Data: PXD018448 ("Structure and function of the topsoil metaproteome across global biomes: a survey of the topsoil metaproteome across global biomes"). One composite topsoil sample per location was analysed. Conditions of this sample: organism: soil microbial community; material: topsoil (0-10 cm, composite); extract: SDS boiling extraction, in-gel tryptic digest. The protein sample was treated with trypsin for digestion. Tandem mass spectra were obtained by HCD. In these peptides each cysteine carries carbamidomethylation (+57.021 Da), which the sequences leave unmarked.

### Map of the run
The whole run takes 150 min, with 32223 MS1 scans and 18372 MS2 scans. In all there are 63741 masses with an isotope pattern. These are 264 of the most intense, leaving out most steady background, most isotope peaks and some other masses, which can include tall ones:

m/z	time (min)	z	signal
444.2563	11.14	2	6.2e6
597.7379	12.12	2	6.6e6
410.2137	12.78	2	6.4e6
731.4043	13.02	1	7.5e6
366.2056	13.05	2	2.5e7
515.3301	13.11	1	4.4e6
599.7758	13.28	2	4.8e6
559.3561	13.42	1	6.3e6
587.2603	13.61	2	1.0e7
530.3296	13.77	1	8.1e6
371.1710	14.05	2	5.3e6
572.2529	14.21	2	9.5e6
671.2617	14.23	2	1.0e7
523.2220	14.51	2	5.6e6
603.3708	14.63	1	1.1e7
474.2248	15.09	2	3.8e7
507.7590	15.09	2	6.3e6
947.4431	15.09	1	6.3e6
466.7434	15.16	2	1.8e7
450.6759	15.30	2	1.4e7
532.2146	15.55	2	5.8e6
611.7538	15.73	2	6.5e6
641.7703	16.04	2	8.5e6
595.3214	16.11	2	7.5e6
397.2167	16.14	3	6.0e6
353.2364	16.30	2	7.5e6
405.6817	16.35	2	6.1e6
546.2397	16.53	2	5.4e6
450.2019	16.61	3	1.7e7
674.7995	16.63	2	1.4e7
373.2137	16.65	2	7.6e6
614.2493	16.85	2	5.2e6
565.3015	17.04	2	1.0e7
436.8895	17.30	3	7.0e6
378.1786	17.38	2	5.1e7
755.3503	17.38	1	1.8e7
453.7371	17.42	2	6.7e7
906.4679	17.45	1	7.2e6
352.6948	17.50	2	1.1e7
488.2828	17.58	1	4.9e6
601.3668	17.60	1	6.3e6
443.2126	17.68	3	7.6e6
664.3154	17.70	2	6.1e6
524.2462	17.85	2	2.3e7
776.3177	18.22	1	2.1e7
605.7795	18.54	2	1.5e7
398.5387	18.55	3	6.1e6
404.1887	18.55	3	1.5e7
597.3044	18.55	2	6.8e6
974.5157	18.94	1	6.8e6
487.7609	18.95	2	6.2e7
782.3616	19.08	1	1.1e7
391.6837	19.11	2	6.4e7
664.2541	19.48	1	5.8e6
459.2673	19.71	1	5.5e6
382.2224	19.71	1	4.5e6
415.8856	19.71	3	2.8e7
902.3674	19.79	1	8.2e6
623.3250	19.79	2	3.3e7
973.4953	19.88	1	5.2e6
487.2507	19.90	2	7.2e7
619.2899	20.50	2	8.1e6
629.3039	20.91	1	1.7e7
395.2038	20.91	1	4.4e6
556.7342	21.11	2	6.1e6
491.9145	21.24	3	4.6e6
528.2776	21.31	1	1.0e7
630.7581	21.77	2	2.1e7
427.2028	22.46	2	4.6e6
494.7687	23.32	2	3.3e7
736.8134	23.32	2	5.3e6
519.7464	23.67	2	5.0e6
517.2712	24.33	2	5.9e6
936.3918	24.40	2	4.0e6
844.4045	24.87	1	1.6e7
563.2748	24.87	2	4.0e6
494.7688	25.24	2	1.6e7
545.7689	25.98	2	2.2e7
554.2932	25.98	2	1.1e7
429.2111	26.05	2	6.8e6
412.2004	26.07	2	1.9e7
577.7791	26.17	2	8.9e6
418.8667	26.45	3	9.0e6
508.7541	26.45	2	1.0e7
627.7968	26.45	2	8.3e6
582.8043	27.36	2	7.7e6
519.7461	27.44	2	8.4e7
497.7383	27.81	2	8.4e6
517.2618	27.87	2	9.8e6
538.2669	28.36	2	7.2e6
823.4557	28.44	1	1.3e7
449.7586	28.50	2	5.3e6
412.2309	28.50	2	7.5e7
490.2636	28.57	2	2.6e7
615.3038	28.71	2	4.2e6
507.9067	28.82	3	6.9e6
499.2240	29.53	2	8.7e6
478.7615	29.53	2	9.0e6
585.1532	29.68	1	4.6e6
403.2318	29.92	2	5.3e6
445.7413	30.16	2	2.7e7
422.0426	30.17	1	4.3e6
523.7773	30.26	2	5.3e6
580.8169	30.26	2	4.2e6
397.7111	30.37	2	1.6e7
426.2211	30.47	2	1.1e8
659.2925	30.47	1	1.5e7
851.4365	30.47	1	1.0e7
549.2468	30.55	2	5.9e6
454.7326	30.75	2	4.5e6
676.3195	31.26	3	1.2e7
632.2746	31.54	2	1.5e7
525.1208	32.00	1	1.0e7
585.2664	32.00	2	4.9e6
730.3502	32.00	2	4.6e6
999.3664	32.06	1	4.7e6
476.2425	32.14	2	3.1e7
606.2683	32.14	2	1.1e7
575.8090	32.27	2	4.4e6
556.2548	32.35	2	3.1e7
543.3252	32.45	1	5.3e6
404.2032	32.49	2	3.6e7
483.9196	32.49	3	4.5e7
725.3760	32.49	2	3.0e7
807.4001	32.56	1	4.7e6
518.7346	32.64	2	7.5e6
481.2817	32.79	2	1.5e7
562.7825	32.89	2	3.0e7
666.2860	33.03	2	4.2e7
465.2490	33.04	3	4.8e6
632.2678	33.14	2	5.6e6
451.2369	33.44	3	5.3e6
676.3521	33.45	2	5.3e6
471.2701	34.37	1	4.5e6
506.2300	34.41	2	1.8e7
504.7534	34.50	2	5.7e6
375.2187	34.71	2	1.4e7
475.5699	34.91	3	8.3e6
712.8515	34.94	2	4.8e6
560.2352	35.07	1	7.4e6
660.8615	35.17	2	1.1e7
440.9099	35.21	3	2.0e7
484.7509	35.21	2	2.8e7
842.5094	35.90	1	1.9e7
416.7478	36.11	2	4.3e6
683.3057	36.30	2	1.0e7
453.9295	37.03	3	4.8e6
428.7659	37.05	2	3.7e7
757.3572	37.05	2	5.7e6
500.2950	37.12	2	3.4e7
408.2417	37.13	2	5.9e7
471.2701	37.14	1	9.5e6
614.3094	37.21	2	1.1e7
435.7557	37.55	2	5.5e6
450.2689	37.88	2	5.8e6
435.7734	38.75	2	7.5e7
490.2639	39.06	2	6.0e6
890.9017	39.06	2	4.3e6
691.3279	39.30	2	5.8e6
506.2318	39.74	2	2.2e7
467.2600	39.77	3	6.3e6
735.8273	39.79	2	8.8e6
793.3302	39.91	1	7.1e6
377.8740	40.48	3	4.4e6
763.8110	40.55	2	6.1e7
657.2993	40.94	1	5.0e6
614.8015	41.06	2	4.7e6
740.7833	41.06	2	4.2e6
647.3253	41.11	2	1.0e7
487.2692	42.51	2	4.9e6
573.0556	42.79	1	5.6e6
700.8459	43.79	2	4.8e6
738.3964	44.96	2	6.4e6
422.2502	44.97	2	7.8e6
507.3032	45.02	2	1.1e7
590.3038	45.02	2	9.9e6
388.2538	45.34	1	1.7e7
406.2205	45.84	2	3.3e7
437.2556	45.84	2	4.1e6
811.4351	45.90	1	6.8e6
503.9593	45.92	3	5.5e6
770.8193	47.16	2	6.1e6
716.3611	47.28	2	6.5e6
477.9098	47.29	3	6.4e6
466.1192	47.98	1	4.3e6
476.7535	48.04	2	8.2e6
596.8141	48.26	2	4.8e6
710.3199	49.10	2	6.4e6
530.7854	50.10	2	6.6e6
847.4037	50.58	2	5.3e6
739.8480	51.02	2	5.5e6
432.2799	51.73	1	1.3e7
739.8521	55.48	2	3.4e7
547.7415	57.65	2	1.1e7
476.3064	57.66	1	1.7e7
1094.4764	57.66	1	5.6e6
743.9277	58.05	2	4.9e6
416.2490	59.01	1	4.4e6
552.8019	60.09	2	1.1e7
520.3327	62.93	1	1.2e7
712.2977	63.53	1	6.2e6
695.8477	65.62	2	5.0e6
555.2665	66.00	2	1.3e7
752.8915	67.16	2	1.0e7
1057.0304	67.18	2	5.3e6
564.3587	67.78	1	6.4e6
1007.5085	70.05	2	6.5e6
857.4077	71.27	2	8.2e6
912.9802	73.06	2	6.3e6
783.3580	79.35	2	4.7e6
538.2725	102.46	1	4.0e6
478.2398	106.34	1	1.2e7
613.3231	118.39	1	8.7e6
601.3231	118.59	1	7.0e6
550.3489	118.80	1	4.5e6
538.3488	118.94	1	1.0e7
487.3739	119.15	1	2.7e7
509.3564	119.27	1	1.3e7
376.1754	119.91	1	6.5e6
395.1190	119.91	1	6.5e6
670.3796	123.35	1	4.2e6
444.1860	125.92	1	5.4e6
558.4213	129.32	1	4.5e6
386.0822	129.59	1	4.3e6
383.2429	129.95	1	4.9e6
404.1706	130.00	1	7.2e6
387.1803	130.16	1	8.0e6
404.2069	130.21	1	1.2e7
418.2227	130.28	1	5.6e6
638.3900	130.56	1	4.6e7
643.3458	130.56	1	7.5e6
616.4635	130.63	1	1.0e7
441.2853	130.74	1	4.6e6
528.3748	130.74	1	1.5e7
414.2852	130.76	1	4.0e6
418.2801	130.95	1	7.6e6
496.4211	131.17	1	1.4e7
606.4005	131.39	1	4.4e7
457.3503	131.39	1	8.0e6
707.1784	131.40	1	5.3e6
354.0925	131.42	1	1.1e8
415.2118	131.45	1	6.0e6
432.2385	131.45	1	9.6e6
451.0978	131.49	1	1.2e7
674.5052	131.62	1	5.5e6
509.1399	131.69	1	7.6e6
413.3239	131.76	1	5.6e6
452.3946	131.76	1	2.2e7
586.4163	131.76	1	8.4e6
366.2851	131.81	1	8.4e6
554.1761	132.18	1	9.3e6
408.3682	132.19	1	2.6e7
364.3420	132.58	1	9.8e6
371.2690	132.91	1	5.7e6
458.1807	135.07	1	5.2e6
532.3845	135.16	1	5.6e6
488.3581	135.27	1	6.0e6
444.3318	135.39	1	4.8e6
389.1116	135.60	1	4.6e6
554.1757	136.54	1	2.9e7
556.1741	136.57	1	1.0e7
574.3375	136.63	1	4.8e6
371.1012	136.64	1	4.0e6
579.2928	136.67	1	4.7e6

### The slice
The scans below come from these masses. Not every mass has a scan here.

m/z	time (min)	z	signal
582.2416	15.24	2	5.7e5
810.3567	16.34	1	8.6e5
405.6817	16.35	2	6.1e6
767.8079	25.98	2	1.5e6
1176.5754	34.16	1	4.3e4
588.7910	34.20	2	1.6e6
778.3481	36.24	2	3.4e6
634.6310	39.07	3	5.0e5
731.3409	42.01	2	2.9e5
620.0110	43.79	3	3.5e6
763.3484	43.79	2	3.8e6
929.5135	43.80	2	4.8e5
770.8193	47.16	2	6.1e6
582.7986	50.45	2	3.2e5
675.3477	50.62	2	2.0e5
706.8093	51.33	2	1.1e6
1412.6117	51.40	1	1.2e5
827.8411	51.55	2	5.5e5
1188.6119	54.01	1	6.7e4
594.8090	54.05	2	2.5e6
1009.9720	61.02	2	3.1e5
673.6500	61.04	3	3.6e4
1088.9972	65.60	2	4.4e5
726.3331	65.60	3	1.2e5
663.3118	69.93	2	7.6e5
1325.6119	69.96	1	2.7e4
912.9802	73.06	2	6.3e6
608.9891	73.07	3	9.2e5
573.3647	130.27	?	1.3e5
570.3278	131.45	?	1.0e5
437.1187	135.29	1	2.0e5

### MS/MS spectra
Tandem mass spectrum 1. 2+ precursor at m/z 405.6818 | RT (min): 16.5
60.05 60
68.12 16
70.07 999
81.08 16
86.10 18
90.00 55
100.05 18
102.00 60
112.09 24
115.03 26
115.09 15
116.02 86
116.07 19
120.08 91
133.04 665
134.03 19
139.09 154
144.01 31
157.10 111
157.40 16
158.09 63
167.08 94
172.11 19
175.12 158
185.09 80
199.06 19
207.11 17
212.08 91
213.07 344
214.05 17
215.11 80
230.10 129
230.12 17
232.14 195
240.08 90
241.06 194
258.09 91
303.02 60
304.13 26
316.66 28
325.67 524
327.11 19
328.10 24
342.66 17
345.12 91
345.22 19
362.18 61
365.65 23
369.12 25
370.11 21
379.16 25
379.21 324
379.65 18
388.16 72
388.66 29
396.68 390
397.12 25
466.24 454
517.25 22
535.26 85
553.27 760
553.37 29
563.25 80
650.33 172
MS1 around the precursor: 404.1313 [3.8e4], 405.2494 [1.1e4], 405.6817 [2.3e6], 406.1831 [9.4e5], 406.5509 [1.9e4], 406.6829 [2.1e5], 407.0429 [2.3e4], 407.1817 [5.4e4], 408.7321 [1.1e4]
Fragment ions:
m/z 60.05: S immonium
m/z 70.07: P immonium
m/z 112.09: R-NH3 immonium
m/z 120.08: F immonium
m/z 133.04: a1
m/z 157.10: int(PS-CO)
m/z 158.09: y1-NH3
m/z 167.08: int(PS-H2O)
m/z 175.12: y1
m/z 185.09: int(PS)
m/z 215.11: y2-NH3
m/z 230.10: a2
m/z 232.14: y2
m/z 240.08: b2-H2O
m/z 258.09: b2
m/z 316.66: y6-H2O 2+
m/z 325.67: y6 2+
m/z 327.11: b3-H2O
m/z 345.12: b3
m/z 362.18: y3-NH3
m/z 379.16: int(SSFG)
m/z 379.21: y3
m/z 396.68: parent-H2O 2+
m/z 466.24: y4
m/z 535.26: y5-H2O
m/z 553.27: y5
m/z 650.33: y6
Call: CPSSFGR (confident)

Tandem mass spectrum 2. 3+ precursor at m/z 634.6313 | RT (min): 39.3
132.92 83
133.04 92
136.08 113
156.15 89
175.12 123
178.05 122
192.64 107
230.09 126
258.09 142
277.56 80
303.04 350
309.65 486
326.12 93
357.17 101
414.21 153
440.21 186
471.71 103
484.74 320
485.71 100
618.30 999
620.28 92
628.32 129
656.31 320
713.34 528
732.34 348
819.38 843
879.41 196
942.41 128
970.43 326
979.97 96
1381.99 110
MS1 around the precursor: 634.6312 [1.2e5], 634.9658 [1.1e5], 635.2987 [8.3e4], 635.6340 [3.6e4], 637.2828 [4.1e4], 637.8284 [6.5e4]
Fragment ions:
m/z 133.04: a1
m/z 175.12: y1
m/z 230.09: int(PC-CO)
m/z 258.09: int(PC)
m/z 309.65: y5 2+
m/z 357.17: b6 2+
m/z 485.71: b8 2+
m/z 618.30: y5
m/z 628.32: a5
m/z 656.31: b5
m/z 713.34: b6
m/z 732.34: y6
m/z 819.38: y7
m/z 970.43: b8
Call: CERPIGPCISNPCVSR (fairly confident)

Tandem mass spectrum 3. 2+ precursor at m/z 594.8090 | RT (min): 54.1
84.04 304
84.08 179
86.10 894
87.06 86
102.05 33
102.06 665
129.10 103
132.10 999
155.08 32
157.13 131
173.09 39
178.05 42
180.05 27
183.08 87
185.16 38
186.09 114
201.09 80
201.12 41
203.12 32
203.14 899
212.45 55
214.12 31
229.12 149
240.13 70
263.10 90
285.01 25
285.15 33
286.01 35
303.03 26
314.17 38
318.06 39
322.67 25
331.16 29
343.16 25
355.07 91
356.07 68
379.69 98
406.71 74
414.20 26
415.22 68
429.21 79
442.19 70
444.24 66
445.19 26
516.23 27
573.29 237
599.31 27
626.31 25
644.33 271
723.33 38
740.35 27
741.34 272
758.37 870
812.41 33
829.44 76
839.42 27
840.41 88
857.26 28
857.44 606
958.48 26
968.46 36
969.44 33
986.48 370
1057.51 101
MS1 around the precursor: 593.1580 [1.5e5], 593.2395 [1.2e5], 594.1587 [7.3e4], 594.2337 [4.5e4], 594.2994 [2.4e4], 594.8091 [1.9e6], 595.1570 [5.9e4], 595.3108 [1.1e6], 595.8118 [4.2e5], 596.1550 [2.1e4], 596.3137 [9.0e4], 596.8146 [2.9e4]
Fragment ions:
m/z 84.04: E-H2O immonium
m/z 84.08: K-NH3 immonium
m/z 86.10: L/I immonium
m/z 87.06: N immonium
m/z 102.06: E immonium
m/z 132.10: y1
m/z 173.09: int(EA-CO)
m/z 183.08: int(EA-H2O)
m/z 186.09: int(AN)
m/z 201.09: int(EA)
m/z 201.12: int(DL-CO)
m/z 203.14: y2
m/z 214.12: int(NV)
m/z 229.12: int(DL)
m/z 285.15: int(ANV)
m/z 314.17: y3-H2O
m/z 322.67: b6 2+
m/z 331.16: b3
m/z 343.16: int(NVE)
m/z 379.69: b7 2+
m/z 414.20: int(EANV)
m/z 444.24: b4
m/z 573.29: b5
m/z 599.31: y6-NH3
m/z 644.33: b6
m/z 740.35: b7-H2O
m/z 741.34: b7-NH3
m/z 758.37: b7
m/z 829.44: a8
m/z 839.42: b8-H2O
m/z 840.41: b8-NH3
m/z 857.44: b8
m/z 958.48: a9
m/z 968.46: b9-H2O
m/z 986.48: b9
m/z 1057.51: b10
Call: KSDLEANVEAL (confident)

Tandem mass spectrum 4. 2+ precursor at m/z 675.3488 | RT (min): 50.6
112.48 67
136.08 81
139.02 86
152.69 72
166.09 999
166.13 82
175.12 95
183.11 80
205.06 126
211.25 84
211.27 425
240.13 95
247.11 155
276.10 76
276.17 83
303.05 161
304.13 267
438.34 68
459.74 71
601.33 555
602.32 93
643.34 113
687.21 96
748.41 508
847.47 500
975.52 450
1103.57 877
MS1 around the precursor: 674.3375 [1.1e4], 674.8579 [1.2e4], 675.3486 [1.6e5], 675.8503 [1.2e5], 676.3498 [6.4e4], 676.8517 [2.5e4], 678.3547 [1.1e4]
Fragment ions:
m/z 175.12: y1
m/z 183.11: b2-CH4SO
m/z 205.06: int(M(ox)G)
m/z 240.13: b3-CH4SO
m/z 247.11: b2
m/z 276.10: int(M(ox)GA)
m/z 276.17: y2
m/z 304.13: b3
m/z 601.33: y5
m/z 748.41: y6
m/z 847.47: y7
m/z 975.52: y8
m/z 1103.57: y10
Call: VM(ox)GAQVFPEVTR (confident)

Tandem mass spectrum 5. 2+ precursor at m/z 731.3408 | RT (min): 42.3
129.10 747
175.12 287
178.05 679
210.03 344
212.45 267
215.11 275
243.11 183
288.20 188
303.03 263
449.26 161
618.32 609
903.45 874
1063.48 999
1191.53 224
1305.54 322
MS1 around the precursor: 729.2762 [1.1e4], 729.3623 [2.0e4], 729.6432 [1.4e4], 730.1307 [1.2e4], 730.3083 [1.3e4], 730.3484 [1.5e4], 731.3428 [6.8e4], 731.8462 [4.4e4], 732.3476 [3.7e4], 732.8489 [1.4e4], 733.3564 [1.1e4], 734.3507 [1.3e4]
Fragment ions:
m/z 129.10: a2
m/z 175.12: y1
m/z 243.11: int(GGGA)
m/z 288.20: y2
m/z 618.32: y5
m/z 903.45: y8
m/z 1063.48: y9
m/z 1191.53: y11
Call: GVGGGACGDLSNEIR (fairly confident)

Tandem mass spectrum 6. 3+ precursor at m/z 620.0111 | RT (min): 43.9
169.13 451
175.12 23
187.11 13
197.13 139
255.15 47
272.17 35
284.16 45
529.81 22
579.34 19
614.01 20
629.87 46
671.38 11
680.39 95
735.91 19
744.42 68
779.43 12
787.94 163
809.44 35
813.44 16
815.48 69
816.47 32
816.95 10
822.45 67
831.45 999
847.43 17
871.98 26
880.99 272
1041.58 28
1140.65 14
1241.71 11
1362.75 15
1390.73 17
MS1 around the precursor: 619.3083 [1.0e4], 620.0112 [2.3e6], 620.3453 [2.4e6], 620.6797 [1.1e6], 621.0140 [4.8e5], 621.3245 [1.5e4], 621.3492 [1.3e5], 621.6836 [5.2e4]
Fragment ions:
m/z 169.13: a2
m/z 175.12: y1
m/z 187.11: int(VS)
m/z 197.13: b2
m/z 255.15: y2-NH3
m/z 272.17: y2
m/z 284.16: b3
m/z 529.81: y9 2+
m/z 579.34: y10 2+
m/z 614.01: parent-H2O 3+
m/z 629.87: y11 2+
m/z 671.38: y12-H2O 2+
m/z 680.39: y12 2+
m/z 735.91: y13-NH3 2+
m/z 744.42: y13 2+
m/z 779.43: y14-NH3 2+
m/z 787.94: y14 2+
m/z 815.48: y7
m/z 822.45: y15-H2O 2+
m/z 831.45: y15 2+
m/z 871.98: y16-H2O 2+
m/z 880.99: y16 2+
m/z 1041.58: y9-NH3
m/z 1140.65: y10-NH3
m/z 1241.71: y11-NH3
Call: PVSSQTTVSRPVTFVPR (confident)

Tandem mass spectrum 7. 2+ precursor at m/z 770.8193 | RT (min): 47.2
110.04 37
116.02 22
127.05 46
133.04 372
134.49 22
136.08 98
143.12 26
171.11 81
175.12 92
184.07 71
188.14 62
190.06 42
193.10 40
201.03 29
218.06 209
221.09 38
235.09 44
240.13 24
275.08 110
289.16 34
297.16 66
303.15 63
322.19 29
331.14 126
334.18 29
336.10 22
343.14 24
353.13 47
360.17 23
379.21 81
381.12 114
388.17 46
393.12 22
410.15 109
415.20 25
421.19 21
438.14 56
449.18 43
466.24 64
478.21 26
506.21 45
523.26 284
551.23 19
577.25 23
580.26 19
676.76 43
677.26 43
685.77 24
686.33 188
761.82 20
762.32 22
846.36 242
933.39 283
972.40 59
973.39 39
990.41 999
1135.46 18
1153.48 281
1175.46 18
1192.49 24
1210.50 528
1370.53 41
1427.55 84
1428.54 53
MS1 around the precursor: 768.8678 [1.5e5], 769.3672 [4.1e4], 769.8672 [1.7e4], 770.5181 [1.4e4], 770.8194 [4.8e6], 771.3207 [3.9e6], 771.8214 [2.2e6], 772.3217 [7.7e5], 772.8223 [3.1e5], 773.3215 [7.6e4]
Fragment ions:
m/z 133.04: C(cam) immonium
m/z 136.08: Y immonium
m/z 143.12: a2
m/z 171.11: b2
m/z 175.12: y1
m/z 190.06: int(GC-CO)
m/z 193.10: int(GY-CO)
m/z 218.06: int(GC)
m/z 221.09: int(GY)
m/z 275.08: int(GCG)
m/z 303.15: a3
m/z 322.19: y2
m/z 331.14: b3
m/z 360.17: a4
m/z 379.21: y3
m/z 381.12: int(CGY)
m/z 388.17: b4
m/z 438.14: int(GCGY)
m/z 466.24: y4
m/z 523.26: y5
m/z 551.23: b5
m/z 577.25: y10 2+
m/z 676.76: y12-H2O 2+
m/z 677.26: y12-H2O 2+ isotope
m/z 685.77: y12 2+
m/z 686.33: y6
m/z 761.82: parent-H2O 2+
m/z 762.32: parent-H2O 2+ isotope
m/z 846.36: y7
m/z 933.39: y8
m/z 972.40: y9-H2O
m/z 973.39: y9-NH3
m/z 990.41: y9
m/z 1135.46: y10-H2O
m/z 1153.48: y10
m/z 1192.49: y11-H2O
m/z 1210.50: y11
m/z 1370.53: y12
m/z 1427.55: y13
Call: LGCGYGSCYGSGFR (confident)

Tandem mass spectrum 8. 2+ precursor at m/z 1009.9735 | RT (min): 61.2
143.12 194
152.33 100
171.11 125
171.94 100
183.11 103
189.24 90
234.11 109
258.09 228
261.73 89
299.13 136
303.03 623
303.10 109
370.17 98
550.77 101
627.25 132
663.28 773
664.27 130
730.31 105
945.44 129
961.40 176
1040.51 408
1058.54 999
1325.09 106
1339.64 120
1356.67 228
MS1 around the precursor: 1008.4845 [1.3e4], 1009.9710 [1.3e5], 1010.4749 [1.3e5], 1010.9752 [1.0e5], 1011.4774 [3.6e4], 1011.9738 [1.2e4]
Fragment ions:
m/z 143.12: a2
m/z 171.11: b2
m/z 234.11: y2
m/z 258.09: int(PC)
m/z 299.13: int(PSN)
m/z 627.25: int(PSNPCA)
m/z 663.28: y6
m/z 730.31: b7
m/z 945.44: b9
m/z 961.40: y9
m/z 1040.51: b10-H2O
m/z 1058.54: b10
m/z 1339.64: b13-NH3
m/z 1356.67: b13
Call: GLLDSEDSKLPSNPCATTN (fairly confident)

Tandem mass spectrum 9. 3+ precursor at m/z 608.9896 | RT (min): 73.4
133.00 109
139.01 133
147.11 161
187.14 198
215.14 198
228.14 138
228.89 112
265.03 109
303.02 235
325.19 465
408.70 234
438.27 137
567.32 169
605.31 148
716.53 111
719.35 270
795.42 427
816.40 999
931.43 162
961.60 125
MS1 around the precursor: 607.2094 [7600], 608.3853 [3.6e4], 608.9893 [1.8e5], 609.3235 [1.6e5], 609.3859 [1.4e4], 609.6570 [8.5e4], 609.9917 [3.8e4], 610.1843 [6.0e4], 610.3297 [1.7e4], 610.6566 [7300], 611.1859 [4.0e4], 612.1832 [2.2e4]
Fragment ions:
m/z 147.11: y1
m/z 187.14: a2
m/z 215.14: b2
m/z 325.19: int(PLN)
m/z 408.70: y7 2+
m/z 438.27: int(PLNL)
m/z 719.35: y6
m/z 816.40: y7
m/z 931.43: y8
Call: LTPLNLEIDPNAQCVK (fairly confident)

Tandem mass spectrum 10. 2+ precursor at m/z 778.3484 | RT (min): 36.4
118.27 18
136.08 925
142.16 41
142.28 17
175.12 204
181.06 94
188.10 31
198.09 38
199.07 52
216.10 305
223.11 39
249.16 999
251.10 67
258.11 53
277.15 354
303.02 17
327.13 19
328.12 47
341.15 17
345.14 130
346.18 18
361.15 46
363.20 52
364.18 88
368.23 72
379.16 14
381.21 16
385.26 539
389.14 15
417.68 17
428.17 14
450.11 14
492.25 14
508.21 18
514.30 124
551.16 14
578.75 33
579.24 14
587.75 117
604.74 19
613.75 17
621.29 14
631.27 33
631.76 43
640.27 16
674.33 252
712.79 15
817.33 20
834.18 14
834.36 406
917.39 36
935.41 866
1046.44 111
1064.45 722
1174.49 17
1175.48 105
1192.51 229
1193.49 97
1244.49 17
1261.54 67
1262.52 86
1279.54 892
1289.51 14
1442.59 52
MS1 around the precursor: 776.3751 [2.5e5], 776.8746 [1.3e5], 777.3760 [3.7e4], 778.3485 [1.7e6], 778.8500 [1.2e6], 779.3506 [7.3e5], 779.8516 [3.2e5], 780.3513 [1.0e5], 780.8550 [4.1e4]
Fragment ions:
m/z 136.08: Y immonium
m/z 175.12: y1
m/z 188.10: int(SQ-CO)
m/z 198.09: int(SQ-H2O)
m/z 216.10: int(SQ)
m/z 223.11: int(YS-CO)
m/z 249.16: a2
m/z 251.10: int(YS)
m/z 258.11: int(QE)
m/z 277.15: b2
m/z 327.13: int(SQE-H2O)
m/z 345.14: int(SQE)
m/z 346.18: b3-H2O
m/z 361.15: int(YSQ-H2O)
m/z 364.18: b3
m/z 368.23: y3-NH3
m/z 379.16: int(YSQ)
m/z 385.26: y3
m/z 417.68: y6 2+
m/z 450.11: int(CCE)
m/z 492.25: b4
m/z 508.21: int(YSQE)
m/z 514.30: y4
m/z 551.16: int(ETCC)
m/z 587.75: y9-H2O 2+
m/z 621.29: b5
m/z 631.27: y10-H2O 2+
m/z 631.76: y10-NH3 2+
m/z 640.27: y10 2+
m/z 674.33: y5
m/z 817.33: y6-NH3
m/z 834.36: y6
m/z 917.39: y7-H2O
m/z 935.41: y7
m/z 1046.44: y8-H2O
m/z 1064.45: y8
m/z 1174.49: y9-H2O
m/z 1175.48: y9-NH3
m/z 1192.51: y9
m/z 1261.54: y10-H2O
m/z 1262.52: y10-NH3
m/z 1279.54: y10
m/z 1442.59: y11
Call: LYSQETCCEPIR (confident)

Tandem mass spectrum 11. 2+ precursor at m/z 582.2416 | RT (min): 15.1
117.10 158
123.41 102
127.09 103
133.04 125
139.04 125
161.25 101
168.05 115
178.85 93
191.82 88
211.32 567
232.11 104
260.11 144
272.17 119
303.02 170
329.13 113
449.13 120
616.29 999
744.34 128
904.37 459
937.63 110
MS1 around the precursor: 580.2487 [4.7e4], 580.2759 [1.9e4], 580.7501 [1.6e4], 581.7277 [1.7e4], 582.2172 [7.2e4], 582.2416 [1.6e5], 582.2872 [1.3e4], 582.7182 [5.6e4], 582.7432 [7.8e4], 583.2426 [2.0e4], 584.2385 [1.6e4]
Fragment ions:
m/z 133.04: C(cam) immonium
m/z 232.11: a2
m/z 260.11: b2
m/z 272.17: y2
m/z 449.13: int(CCQ)
m/z 616.29: y5
m/z 744.34: y6
m/z 904.37: y7
Call: VCCQPSCPR (confident)

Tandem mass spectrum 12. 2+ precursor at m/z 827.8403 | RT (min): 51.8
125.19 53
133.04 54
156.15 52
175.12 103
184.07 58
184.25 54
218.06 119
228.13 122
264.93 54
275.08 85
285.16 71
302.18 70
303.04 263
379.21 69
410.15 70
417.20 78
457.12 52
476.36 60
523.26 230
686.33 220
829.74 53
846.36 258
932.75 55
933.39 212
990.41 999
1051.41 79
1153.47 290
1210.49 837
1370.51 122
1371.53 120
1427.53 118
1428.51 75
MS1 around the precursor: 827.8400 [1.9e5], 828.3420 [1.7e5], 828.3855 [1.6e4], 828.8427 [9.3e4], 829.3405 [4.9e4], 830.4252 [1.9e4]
Against scan 7, this peptide measures about 114.04 Da heavier. The peaks in common include that scan's y6, y7, y8, y9, y10, y11, y12 and y13. Shifted by that mass: scan 7's b2 to 285.16 (b4 here).
Fragment ions:
m/z 133.04: C(cam) immonium
m/z 175.12: y1
m/z 218.06: int(GC)
m/z 228.13: b3
m/z 275.08: int(GCG)
m/z 285.16: b4
m/z 379.21: y3
m/z 523.26: y5
m/z 686.33: y6
m/z 846.36: y7
m/z 933.39: y8
m/z 990.41: y9
m/z 1153.47: y10
m/z 1210.49: y11
m/z 1370.51: y12
m/z 1427.53: y13
Call: GGLGCGYGSCYGSGFR (confident)

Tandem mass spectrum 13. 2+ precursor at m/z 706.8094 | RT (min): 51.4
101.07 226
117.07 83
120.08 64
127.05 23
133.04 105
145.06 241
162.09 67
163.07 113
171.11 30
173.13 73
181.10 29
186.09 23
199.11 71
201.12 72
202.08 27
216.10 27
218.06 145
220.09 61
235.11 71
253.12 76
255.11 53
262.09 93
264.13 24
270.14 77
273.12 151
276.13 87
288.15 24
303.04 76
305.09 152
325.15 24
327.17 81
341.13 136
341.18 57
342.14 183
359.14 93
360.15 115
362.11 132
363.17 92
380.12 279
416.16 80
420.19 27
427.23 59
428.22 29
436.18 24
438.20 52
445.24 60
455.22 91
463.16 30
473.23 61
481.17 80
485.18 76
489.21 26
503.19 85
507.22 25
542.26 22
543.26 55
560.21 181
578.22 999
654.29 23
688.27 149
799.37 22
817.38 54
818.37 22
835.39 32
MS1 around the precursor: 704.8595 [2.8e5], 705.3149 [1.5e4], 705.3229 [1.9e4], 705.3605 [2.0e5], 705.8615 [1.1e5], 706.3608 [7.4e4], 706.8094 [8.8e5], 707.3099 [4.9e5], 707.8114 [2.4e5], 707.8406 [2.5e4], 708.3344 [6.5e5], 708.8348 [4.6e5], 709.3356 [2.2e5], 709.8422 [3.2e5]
Fragment ions:
m/z 101.07: Q immonium
m/z 117.07: a2
m/z 120.08: F immonium
m/z 127.05: b2-H2O
m/z 133.04: C(cam) immonium
m/z 145.06: b2
m/z 163.07: y2
m/z 171.11: int(PT-CO)
m/z 173.13: int(SL-CO)
m/z 181.10: int(PT-H2O)
m/z 186.09: int(GQ)
m/z 199.11: int(PT)
m/z 201.12: int(SL)
m/z 202.08: y3-H2O
m/z 216.10: int(QS)
m/z 218.06: int(CG)
m/z 220.09: y3
m/z 235.11: int(SF)
m/z 255.11: b3-H2O
m/z 262.09: int(TC)
m/z 270.14: int(SLS-H2O)
m/z 273.12: b3
m/z 276.13: int(FQ)
m/z 288.15: int(SLS)
m/z 305.09: int(CGS)
m/z 327.17: int(QPT)
m/z 341.13: int(PTC-H2O)
m/z 342.14: b4-H2O
m/z 359.14: int(PTC)
m/z 360.15: b4
m/z 362.11: y4-H2O
m/z 363.17: int(SFQ)
m/z 380.12: y4
m/z 416.16: int(PTCG)
m/z 445.24: a5
m/z 455.22: b5-H2O
m/z 463.16: y5-H2O
m/z 473.23: b5
m/z 481.17: y5
m/z 503.19: int(PTCGS)
m/z 542.26: b6-H2O
m/z 578.22: y6
m/z 688.27: y7-H2O
m/z 817.38: b8-H2O
m/z 818.37: b8-NH3
Call: SGQSLSFQPTCGSG (confident)

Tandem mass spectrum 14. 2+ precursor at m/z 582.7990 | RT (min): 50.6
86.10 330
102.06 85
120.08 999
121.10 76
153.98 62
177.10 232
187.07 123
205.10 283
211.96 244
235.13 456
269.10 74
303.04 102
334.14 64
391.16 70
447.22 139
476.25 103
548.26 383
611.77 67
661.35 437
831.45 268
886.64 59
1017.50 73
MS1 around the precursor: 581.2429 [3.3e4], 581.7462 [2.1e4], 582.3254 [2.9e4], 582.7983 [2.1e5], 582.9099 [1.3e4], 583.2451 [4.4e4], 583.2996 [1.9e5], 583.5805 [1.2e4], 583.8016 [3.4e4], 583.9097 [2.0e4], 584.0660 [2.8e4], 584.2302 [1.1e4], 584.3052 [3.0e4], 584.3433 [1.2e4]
Fragment ions:
m/z 86.10: L/I immonium
m/z 102.06: E immonium
m/z 120.08: F immonium
m/z 177.10: a2
m/z 187.07: int(GE)
m/z 205.10: b2
m/z 334.14: b3
m/z 391.16: b4
m/z 447.22: y4
m/z 548.26: y5
m/z 661.35: y6
m/z 831.45: y8
Call: FGEGILTGNEK (confident)

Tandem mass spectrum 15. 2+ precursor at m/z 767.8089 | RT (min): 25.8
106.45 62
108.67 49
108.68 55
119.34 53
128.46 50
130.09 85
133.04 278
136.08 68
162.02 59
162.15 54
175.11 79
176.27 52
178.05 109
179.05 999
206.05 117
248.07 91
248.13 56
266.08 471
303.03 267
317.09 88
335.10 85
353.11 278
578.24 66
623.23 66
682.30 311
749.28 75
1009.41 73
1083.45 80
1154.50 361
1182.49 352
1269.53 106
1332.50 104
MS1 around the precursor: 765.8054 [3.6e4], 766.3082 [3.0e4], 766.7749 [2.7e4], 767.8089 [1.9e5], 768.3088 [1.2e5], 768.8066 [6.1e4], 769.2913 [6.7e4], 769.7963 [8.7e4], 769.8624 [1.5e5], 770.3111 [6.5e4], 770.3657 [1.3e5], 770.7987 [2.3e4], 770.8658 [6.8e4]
Fragment ions:
m/z 133.04: C(cam) immonium
m/z 136.08: Y immonium
m/z 175.11: a2
m/z 179.05: y1
m/z 248.07: y2-H2O
m/z 266.08: y2
m/z 335.10: y3-H2O
m/z 353.11: y3
m/z 578.24: y10-NH3 2+
m/z 682.30: b5
m/z 1009.41: y9
m/z 1083.45: b9
m/z 1154.50: a10
m/z 1182.49: b10
m/z 1269.53: b11
m/z 1332.50: y11
Call: TTCYRPSCGVSSC (confident)

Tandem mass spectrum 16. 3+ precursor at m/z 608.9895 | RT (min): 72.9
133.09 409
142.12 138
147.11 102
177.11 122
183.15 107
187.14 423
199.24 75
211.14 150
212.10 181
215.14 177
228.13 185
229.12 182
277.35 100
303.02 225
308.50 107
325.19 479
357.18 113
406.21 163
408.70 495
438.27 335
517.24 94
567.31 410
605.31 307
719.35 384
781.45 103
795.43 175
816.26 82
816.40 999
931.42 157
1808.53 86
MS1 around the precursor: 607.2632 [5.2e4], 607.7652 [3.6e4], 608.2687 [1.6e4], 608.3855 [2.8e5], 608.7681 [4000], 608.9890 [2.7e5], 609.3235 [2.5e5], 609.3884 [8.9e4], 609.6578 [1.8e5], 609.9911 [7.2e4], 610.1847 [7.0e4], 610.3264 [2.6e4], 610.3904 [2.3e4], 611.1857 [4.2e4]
The same precursor as scan 9. Recurring here: that scan's b2, y1, y6, y7, y7 2+ and y8.
Fragment ions:
m/z 147.11: y1
m/z 183.15: int(PL-CO)
m/z 187.14: a2
m/z 211.14: int(PL)
m/z 212.10: int(PN)
m/z 215.14: b2
m/z 228.13: int(LN)
m/z 229.12: int(ID)
m/z 325.19: int(PLN)
m/z 357.18: int(NLE)
m/z 406.21: y3
m/z 408.70: y7 2+
m/z 438.27: int(PLNL)
m/z 567.31: int(PLNLE)
m/z 605.31: y5
m/z 719.35: y6
m/z 781.45: b7
m/z 816.40: y7
m/z 931.42: y8
Call: LTPLNLEIDPNAQCVK (confident)

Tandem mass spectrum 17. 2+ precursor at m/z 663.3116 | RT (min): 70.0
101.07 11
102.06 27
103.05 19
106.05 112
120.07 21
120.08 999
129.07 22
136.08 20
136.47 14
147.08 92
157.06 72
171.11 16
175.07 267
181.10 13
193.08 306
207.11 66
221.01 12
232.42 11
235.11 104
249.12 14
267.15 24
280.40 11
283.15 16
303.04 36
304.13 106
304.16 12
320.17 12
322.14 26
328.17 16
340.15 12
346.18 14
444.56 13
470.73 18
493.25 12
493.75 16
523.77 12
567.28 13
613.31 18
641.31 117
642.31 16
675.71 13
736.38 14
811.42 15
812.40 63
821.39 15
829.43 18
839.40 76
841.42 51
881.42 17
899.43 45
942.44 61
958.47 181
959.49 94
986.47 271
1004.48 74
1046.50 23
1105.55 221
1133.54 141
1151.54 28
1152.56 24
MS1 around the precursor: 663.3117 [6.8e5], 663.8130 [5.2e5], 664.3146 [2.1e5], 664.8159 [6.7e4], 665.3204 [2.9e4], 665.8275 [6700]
Fragment ions:
m/z 106.05: y1
m/z 120.08: F immonium
m/z 136.08: Y immonium
m/z 147.08: a2
m/z 157.06: b2-H2O
m/z 175.07: b2
m/z 193.08: y2
m/z 207.11: int(SF-CO)
m/z 235.11: int(SF)
m/z 249.12: int(TF)
m/z 304.13: b3-H2O
m/z 320.17: int(YR)
m/z 322.14: b3
m/z 328.17: int(PTF-H2O)
m/z 340.15: y3
m/z 346.18: int(PTF)
m/z 493.75: b8 2+
m/z 567.28: b9 2+
m/z 613.31: a5
m/z 641.31: b5
m/z 821.39: b7-H2O
m/z 839.40: b7
m/z 841.42: y7
m/z 958.47: a8
m/z 986.47: b8
m/z 1004.48: y8
m/z 1105.55: a9
m/z 1133.54: b9
m/z 1151.54: y9
Call: SSFYRPTFFSS (confident)

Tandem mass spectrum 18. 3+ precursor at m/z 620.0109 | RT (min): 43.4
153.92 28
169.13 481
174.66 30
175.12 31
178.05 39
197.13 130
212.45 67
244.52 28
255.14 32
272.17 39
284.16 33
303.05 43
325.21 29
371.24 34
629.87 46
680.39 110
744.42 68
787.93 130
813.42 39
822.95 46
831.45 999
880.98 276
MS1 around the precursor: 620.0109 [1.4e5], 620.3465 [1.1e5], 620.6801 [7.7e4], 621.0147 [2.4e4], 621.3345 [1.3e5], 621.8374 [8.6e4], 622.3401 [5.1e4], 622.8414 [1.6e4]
The same precursor as scan 6. Shared peaks include that scan's y1, y2, y11 2+, y12 2+, y13 2+, y14 2+, y15 2+ and y16 2+.
Fragment ions:
m/z 169.13: a2
m/z 175.12: y1
m/z 197.13: b2
m/z 255.14: y2-NH3
m/z 272.17: y2
m/z 284.16: b3
m/z 371.24: y3
m/z 629.87: y11 2+
m/z 680.39: y12 2+
m/z 744.42: y13 2+
m/z 787.93: y14 2+
m/z 831.45: y15 2+
m/z 880.98: y16 2+
Call: PVSSQTTVSRPVTFVPR (confident)

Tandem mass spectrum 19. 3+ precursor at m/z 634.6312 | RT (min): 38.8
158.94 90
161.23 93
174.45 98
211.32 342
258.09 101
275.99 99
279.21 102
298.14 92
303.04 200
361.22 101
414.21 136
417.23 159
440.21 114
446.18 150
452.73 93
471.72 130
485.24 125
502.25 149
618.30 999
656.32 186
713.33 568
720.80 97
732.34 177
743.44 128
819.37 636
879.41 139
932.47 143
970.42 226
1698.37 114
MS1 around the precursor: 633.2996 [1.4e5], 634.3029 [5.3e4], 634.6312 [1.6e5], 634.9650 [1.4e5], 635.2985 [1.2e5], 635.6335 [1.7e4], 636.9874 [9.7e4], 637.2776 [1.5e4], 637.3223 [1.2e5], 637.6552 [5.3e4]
The same precursor as scan 2. Shared peaks include that scan's b5, b6, b8, y5, y6 and y7.
Fragment ions:
m/z 258.09: int(PC)
m/z 361.22: y3
m/z 446.18: b3
m/z 618.30: y5
m/z 656.32: b5
m/z 713.33: b6
m/z 732.34: y6
m/z 819.37: y7
m/z 932.47: y8
m/z 970.42: b8
Call: CERPIGPCISNPCVSR (confident)

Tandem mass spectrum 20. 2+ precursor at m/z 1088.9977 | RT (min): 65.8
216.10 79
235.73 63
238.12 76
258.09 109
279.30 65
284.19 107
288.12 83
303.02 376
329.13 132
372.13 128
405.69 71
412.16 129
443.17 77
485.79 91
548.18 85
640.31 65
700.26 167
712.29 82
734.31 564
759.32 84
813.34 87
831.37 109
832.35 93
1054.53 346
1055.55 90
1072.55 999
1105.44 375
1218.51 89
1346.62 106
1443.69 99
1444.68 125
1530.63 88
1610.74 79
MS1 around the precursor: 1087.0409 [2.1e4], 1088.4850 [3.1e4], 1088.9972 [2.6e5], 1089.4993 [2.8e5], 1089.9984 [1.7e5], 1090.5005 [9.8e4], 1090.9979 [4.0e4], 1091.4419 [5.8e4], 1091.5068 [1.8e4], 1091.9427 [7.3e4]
Fragment ions:
m/z 216.10: int(TN)
m/z 258.09: int(PC)
m/z 284.19: b3
m/z 288.12: y3-NH3
m/z 329.13: int(PCA)
m/z 372.13: int(PCN)
m/z 443.17: int(NPCA)
m/z 734.31: y7
m/z 831.37: b8
m/z 1054.53: b10-H2O
m/z 1072.55: b10
m/z 1105.44: y10
m/z 1218.51: y11
m/z 1346.62: y12
m/z 1443.69: b13
m/z 1444.68: b13 isotope
Call: GLLDSEDTKLPCNPCATTNA (fairly confident)

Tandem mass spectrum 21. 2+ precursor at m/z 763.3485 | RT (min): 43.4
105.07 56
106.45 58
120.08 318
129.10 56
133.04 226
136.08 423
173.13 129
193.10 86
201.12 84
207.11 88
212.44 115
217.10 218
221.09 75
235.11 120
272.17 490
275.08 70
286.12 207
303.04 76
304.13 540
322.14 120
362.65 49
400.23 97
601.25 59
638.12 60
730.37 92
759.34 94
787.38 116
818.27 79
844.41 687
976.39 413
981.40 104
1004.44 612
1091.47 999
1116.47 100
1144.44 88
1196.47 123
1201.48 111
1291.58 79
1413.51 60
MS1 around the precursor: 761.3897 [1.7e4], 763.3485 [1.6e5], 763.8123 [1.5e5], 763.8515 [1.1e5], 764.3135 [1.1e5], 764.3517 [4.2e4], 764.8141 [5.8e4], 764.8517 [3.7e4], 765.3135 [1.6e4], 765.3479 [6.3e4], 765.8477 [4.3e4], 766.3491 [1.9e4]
Fragment ions:
m/z 120.08: F immonium
m/z 133.04: C(cam) immonium
m/z 173.13: int(SL-CO)
m/z 201.12: int(SL)
m/z 207.11: a2
m/z 217.10: b2-H2O
m/z 235.11: b2
m/z 272.17: y2
m/z 304.13: b3-H2O
m/z 322.14: b3
m/z 400.23: y3
m/z 730.37: y6
m/z 787.38: y7
m/z 844.41: y8
m/z 1004.44: y9
m/z 1091.47: y10
m/z 1291.58: y12
Call: FSSLSCGGGCLQPR (confident)

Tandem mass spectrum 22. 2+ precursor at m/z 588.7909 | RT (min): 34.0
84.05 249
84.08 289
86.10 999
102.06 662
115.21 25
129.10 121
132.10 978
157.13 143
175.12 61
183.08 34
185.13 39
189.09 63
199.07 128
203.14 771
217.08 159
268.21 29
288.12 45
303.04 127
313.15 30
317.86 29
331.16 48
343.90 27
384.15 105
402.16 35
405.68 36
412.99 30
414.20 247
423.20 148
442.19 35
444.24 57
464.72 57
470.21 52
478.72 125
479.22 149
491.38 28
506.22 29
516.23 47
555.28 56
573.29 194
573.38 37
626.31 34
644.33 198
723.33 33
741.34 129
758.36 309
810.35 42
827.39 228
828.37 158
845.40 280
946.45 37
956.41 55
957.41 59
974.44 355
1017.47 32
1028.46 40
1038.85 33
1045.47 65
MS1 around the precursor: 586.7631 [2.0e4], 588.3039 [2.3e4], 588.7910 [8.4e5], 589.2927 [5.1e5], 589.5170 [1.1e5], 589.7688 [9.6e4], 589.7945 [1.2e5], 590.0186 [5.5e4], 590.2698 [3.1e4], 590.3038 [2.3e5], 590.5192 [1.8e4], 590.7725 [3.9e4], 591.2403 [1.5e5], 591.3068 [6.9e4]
Fragment ions:
m/z 84.05: E-H2O immonium
m/z 84.08: K-NH3 immonium
m/z 86.10: L/I immonium
m/z 102.06: E immonium
m/z 132.10: y1
m/z 185.13: y2-H2O
m/z 189.09: int(SE-CO)
m/z 199.07: int(SE-H2O)
m/z 203.14: y2
m/z 217.08: int(SE)
m/z 288.12: int(SEA)
m/z 313.15: b3-H2O
m/z 331.16: b3
m/z 402.16: int(EANS)
m/z 414.20: b8-H2O 2+
m/z 423.20: b8 2+
m/z 444.24: b4
m/z 478.72: b9-H2O 2+
m/z 479.22: b9-NH3 2+
m/z 516.23: y5-NH3
m/z 555.28: b5-H2O
m/z 573.29: b5
m/z 626.31: b6-H2O
m/z 644.33: b6
m/z 741.34: b7-NH3
m/z 758.36: b7
m/z 827.39: b8-H2O
m/z 828.37: b8-NH3
m/z 845.40: b8
m/z 946.45: a9
m/z 957.41: b9-NH3
m/z 974.44: b9
m/z 1028.46: b10-NH3
m/z 1045.47: b10
Call: KSDLEANSEAL (confident)

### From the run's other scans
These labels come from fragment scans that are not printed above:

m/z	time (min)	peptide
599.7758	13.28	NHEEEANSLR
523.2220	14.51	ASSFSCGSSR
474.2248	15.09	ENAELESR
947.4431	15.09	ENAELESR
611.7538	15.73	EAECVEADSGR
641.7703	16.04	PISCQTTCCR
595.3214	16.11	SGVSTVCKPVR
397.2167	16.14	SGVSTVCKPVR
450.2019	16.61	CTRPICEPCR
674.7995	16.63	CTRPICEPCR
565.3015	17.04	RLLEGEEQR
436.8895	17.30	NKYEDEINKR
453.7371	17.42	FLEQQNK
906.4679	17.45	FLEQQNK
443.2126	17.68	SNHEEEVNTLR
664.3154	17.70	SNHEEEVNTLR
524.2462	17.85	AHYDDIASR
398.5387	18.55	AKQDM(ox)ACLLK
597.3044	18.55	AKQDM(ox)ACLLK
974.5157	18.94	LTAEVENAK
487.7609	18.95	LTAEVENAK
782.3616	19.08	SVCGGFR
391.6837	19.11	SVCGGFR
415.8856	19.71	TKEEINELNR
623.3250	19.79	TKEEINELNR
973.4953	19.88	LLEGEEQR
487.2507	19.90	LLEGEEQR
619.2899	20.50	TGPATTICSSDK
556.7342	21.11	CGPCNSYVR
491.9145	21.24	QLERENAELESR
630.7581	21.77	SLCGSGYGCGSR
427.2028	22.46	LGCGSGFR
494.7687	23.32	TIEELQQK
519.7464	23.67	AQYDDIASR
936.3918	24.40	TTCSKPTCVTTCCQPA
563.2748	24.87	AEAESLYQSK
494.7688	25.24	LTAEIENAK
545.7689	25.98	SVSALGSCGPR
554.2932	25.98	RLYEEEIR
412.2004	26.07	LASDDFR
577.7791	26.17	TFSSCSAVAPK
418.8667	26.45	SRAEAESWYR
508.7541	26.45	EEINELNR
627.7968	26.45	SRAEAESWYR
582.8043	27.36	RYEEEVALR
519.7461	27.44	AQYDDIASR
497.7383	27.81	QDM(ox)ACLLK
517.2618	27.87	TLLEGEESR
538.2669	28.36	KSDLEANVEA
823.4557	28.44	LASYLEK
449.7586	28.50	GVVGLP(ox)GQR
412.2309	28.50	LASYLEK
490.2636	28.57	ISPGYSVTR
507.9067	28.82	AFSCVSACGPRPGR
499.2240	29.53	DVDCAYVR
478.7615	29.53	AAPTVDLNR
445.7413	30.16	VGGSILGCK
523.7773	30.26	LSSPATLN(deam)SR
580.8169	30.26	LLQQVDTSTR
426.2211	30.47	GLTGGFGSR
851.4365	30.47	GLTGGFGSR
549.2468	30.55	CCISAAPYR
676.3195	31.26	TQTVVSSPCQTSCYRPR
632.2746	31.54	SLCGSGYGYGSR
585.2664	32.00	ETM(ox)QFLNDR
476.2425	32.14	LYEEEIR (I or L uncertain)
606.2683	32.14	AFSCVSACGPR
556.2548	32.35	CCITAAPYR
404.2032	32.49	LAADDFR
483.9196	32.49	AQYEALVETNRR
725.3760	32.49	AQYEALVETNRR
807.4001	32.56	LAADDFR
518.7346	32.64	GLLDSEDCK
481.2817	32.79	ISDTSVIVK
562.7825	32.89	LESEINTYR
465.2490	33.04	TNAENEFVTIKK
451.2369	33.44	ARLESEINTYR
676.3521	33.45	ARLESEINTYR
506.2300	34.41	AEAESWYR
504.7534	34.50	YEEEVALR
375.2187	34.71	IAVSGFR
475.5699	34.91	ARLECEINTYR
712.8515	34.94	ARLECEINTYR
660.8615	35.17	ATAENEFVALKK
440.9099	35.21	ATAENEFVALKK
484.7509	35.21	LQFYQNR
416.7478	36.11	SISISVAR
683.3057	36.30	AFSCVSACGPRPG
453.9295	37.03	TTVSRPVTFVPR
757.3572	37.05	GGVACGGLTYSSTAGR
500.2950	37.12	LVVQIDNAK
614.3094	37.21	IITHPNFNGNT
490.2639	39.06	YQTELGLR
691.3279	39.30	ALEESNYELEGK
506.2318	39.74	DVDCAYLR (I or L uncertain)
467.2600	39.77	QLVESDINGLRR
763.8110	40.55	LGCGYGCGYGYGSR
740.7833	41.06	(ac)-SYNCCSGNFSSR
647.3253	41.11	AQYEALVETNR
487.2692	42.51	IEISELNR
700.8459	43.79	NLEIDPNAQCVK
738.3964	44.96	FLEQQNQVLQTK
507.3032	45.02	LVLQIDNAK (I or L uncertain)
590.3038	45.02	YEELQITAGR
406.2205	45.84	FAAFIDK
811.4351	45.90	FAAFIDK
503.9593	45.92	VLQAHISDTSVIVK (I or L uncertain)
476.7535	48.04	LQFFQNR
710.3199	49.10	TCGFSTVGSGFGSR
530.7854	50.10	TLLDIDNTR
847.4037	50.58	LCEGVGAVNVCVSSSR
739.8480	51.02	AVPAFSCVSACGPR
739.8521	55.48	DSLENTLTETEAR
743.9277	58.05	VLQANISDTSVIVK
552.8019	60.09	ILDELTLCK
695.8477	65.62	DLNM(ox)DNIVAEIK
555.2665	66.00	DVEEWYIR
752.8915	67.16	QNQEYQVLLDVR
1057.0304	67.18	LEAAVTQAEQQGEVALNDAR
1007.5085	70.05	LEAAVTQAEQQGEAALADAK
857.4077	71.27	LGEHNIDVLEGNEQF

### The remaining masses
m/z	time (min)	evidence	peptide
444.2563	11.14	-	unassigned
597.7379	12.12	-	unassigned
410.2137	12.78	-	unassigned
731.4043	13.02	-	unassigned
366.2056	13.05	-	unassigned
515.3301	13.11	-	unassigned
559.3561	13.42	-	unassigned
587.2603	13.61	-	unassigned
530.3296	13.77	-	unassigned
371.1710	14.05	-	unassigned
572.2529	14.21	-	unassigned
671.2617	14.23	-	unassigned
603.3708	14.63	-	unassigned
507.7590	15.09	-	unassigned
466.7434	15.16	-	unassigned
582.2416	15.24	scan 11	VCCQPSCPR
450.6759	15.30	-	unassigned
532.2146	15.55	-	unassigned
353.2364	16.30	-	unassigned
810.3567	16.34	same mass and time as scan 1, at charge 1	CPSSFGR
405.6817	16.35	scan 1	CPSSFGR
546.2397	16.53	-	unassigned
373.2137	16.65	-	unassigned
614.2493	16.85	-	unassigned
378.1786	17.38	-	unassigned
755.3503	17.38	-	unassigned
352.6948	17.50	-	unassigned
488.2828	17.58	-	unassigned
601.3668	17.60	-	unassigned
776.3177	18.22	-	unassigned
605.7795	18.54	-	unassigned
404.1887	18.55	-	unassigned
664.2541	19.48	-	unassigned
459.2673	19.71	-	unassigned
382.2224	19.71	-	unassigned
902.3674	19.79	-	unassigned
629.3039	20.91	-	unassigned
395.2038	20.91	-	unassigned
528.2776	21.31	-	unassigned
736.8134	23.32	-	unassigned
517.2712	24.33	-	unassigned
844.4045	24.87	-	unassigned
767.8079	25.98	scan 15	TTCYRPSCGVSSC
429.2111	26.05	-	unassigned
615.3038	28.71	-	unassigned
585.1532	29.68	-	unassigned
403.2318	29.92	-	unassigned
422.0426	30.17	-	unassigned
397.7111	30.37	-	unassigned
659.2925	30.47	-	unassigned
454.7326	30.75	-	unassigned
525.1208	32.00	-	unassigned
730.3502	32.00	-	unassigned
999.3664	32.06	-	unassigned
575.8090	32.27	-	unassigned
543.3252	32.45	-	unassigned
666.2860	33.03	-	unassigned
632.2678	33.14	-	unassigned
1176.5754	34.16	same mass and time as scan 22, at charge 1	KSDLEANSEAL
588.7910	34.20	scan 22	KSDLEANSEAL
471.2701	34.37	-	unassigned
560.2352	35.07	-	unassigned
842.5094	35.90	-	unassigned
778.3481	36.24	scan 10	LYSQETCCEPIR
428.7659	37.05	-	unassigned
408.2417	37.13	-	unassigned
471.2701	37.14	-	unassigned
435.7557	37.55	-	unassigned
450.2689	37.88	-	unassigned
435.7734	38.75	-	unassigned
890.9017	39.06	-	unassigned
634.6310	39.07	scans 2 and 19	CERPIGPCISNPCVSR
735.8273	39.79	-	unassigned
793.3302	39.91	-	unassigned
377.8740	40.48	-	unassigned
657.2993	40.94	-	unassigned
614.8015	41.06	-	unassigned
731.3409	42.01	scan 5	GVGGGACGDLSNEIR
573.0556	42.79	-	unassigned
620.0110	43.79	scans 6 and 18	PVSSQTTVSRPVTFVPR
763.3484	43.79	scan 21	FSSLSCGGGCLQPR
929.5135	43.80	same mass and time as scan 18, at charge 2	PVSSQTTVSRPVTFVPR
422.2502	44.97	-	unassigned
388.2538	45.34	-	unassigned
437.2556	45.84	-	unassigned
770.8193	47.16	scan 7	LGCGYGSCYGSGFR
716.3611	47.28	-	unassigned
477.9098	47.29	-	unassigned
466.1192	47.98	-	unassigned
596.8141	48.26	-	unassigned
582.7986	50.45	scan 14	FGEGILTGNEK
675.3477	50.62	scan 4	VM(ox)GAQVFPEVTR
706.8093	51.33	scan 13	SGQSLSFQPTCGSG
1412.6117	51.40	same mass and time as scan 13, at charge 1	SGQSLSFQPTCGSG
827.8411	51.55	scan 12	GGLGCGYGSCYGSGFR
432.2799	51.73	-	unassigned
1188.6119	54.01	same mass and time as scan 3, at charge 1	KSDLEANVEAL
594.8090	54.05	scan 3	KSDLEANVEAL
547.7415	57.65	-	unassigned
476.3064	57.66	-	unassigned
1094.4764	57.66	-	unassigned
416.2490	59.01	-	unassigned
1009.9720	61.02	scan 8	GLLDSEDSKLPSNPCATTN
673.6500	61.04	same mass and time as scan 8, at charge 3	GLLDSEDSKLPSNPCATTN
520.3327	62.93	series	probably a PEG-type polymer or detergent, one of a series with steps of C2H4O
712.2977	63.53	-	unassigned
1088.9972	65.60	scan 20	GLLDSEDTKLPCNPCATTNA
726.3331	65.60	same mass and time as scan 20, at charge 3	GLLDSEDTKLPCNPCATTNA
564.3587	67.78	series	probably a PEG-type polymer or detergent, one of a series with steps of C2H4O
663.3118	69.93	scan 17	SSFYRPTFFSS
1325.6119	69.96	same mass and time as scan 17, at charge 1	SSFYRPTFFSS
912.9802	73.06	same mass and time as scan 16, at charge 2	LTPLNLEIDPNAQCVK
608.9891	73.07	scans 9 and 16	LTPLNLEIDPNAQCVK
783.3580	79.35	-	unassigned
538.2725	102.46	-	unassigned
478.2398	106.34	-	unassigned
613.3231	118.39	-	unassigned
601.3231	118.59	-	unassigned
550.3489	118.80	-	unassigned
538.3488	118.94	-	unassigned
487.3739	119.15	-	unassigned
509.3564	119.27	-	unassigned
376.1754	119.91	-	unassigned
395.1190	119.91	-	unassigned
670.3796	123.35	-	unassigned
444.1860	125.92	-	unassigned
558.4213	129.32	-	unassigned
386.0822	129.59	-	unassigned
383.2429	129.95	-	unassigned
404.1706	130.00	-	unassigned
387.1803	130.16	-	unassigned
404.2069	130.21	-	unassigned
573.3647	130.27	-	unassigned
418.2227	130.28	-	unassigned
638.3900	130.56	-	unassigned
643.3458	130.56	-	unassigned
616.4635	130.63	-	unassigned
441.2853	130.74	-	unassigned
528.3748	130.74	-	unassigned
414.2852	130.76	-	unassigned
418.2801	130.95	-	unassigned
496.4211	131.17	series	probably a PEG-type polymer or detergent, one of a series with steps of C2H4O
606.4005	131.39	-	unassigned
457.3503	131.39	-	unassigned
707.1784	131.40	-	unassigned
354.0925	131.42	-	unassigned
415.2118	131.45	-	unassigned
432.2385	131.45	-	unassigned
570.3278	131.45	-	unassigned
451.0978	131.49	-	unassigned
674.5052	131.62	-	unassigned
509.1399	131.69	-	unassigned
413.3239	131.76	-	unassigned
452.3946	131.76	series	probably a PEG-type polymer or detergent, one of a series with steps of C2H4O
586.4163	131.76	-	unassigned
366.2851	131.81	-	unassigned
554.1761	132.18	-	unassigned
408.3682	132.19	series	probably a PEG-type polymer or detergent, one of a series with steps of C2H4O
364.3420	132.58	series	probably a PEG-type polymer or detergent, one of a series with steps of C2H4O
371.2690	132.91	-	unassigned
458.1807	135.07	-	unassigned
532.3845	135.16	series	probably a PEG-type polymer or detergent, one of a series with steps of C2H4O
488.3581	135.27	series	probably a PEG-type polymer or detergent, one of a series with steps of C2H4O
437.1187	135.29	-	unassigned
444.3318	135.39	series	probably a PEG-type polymer or detergent, one of a series with steps of C2H4O
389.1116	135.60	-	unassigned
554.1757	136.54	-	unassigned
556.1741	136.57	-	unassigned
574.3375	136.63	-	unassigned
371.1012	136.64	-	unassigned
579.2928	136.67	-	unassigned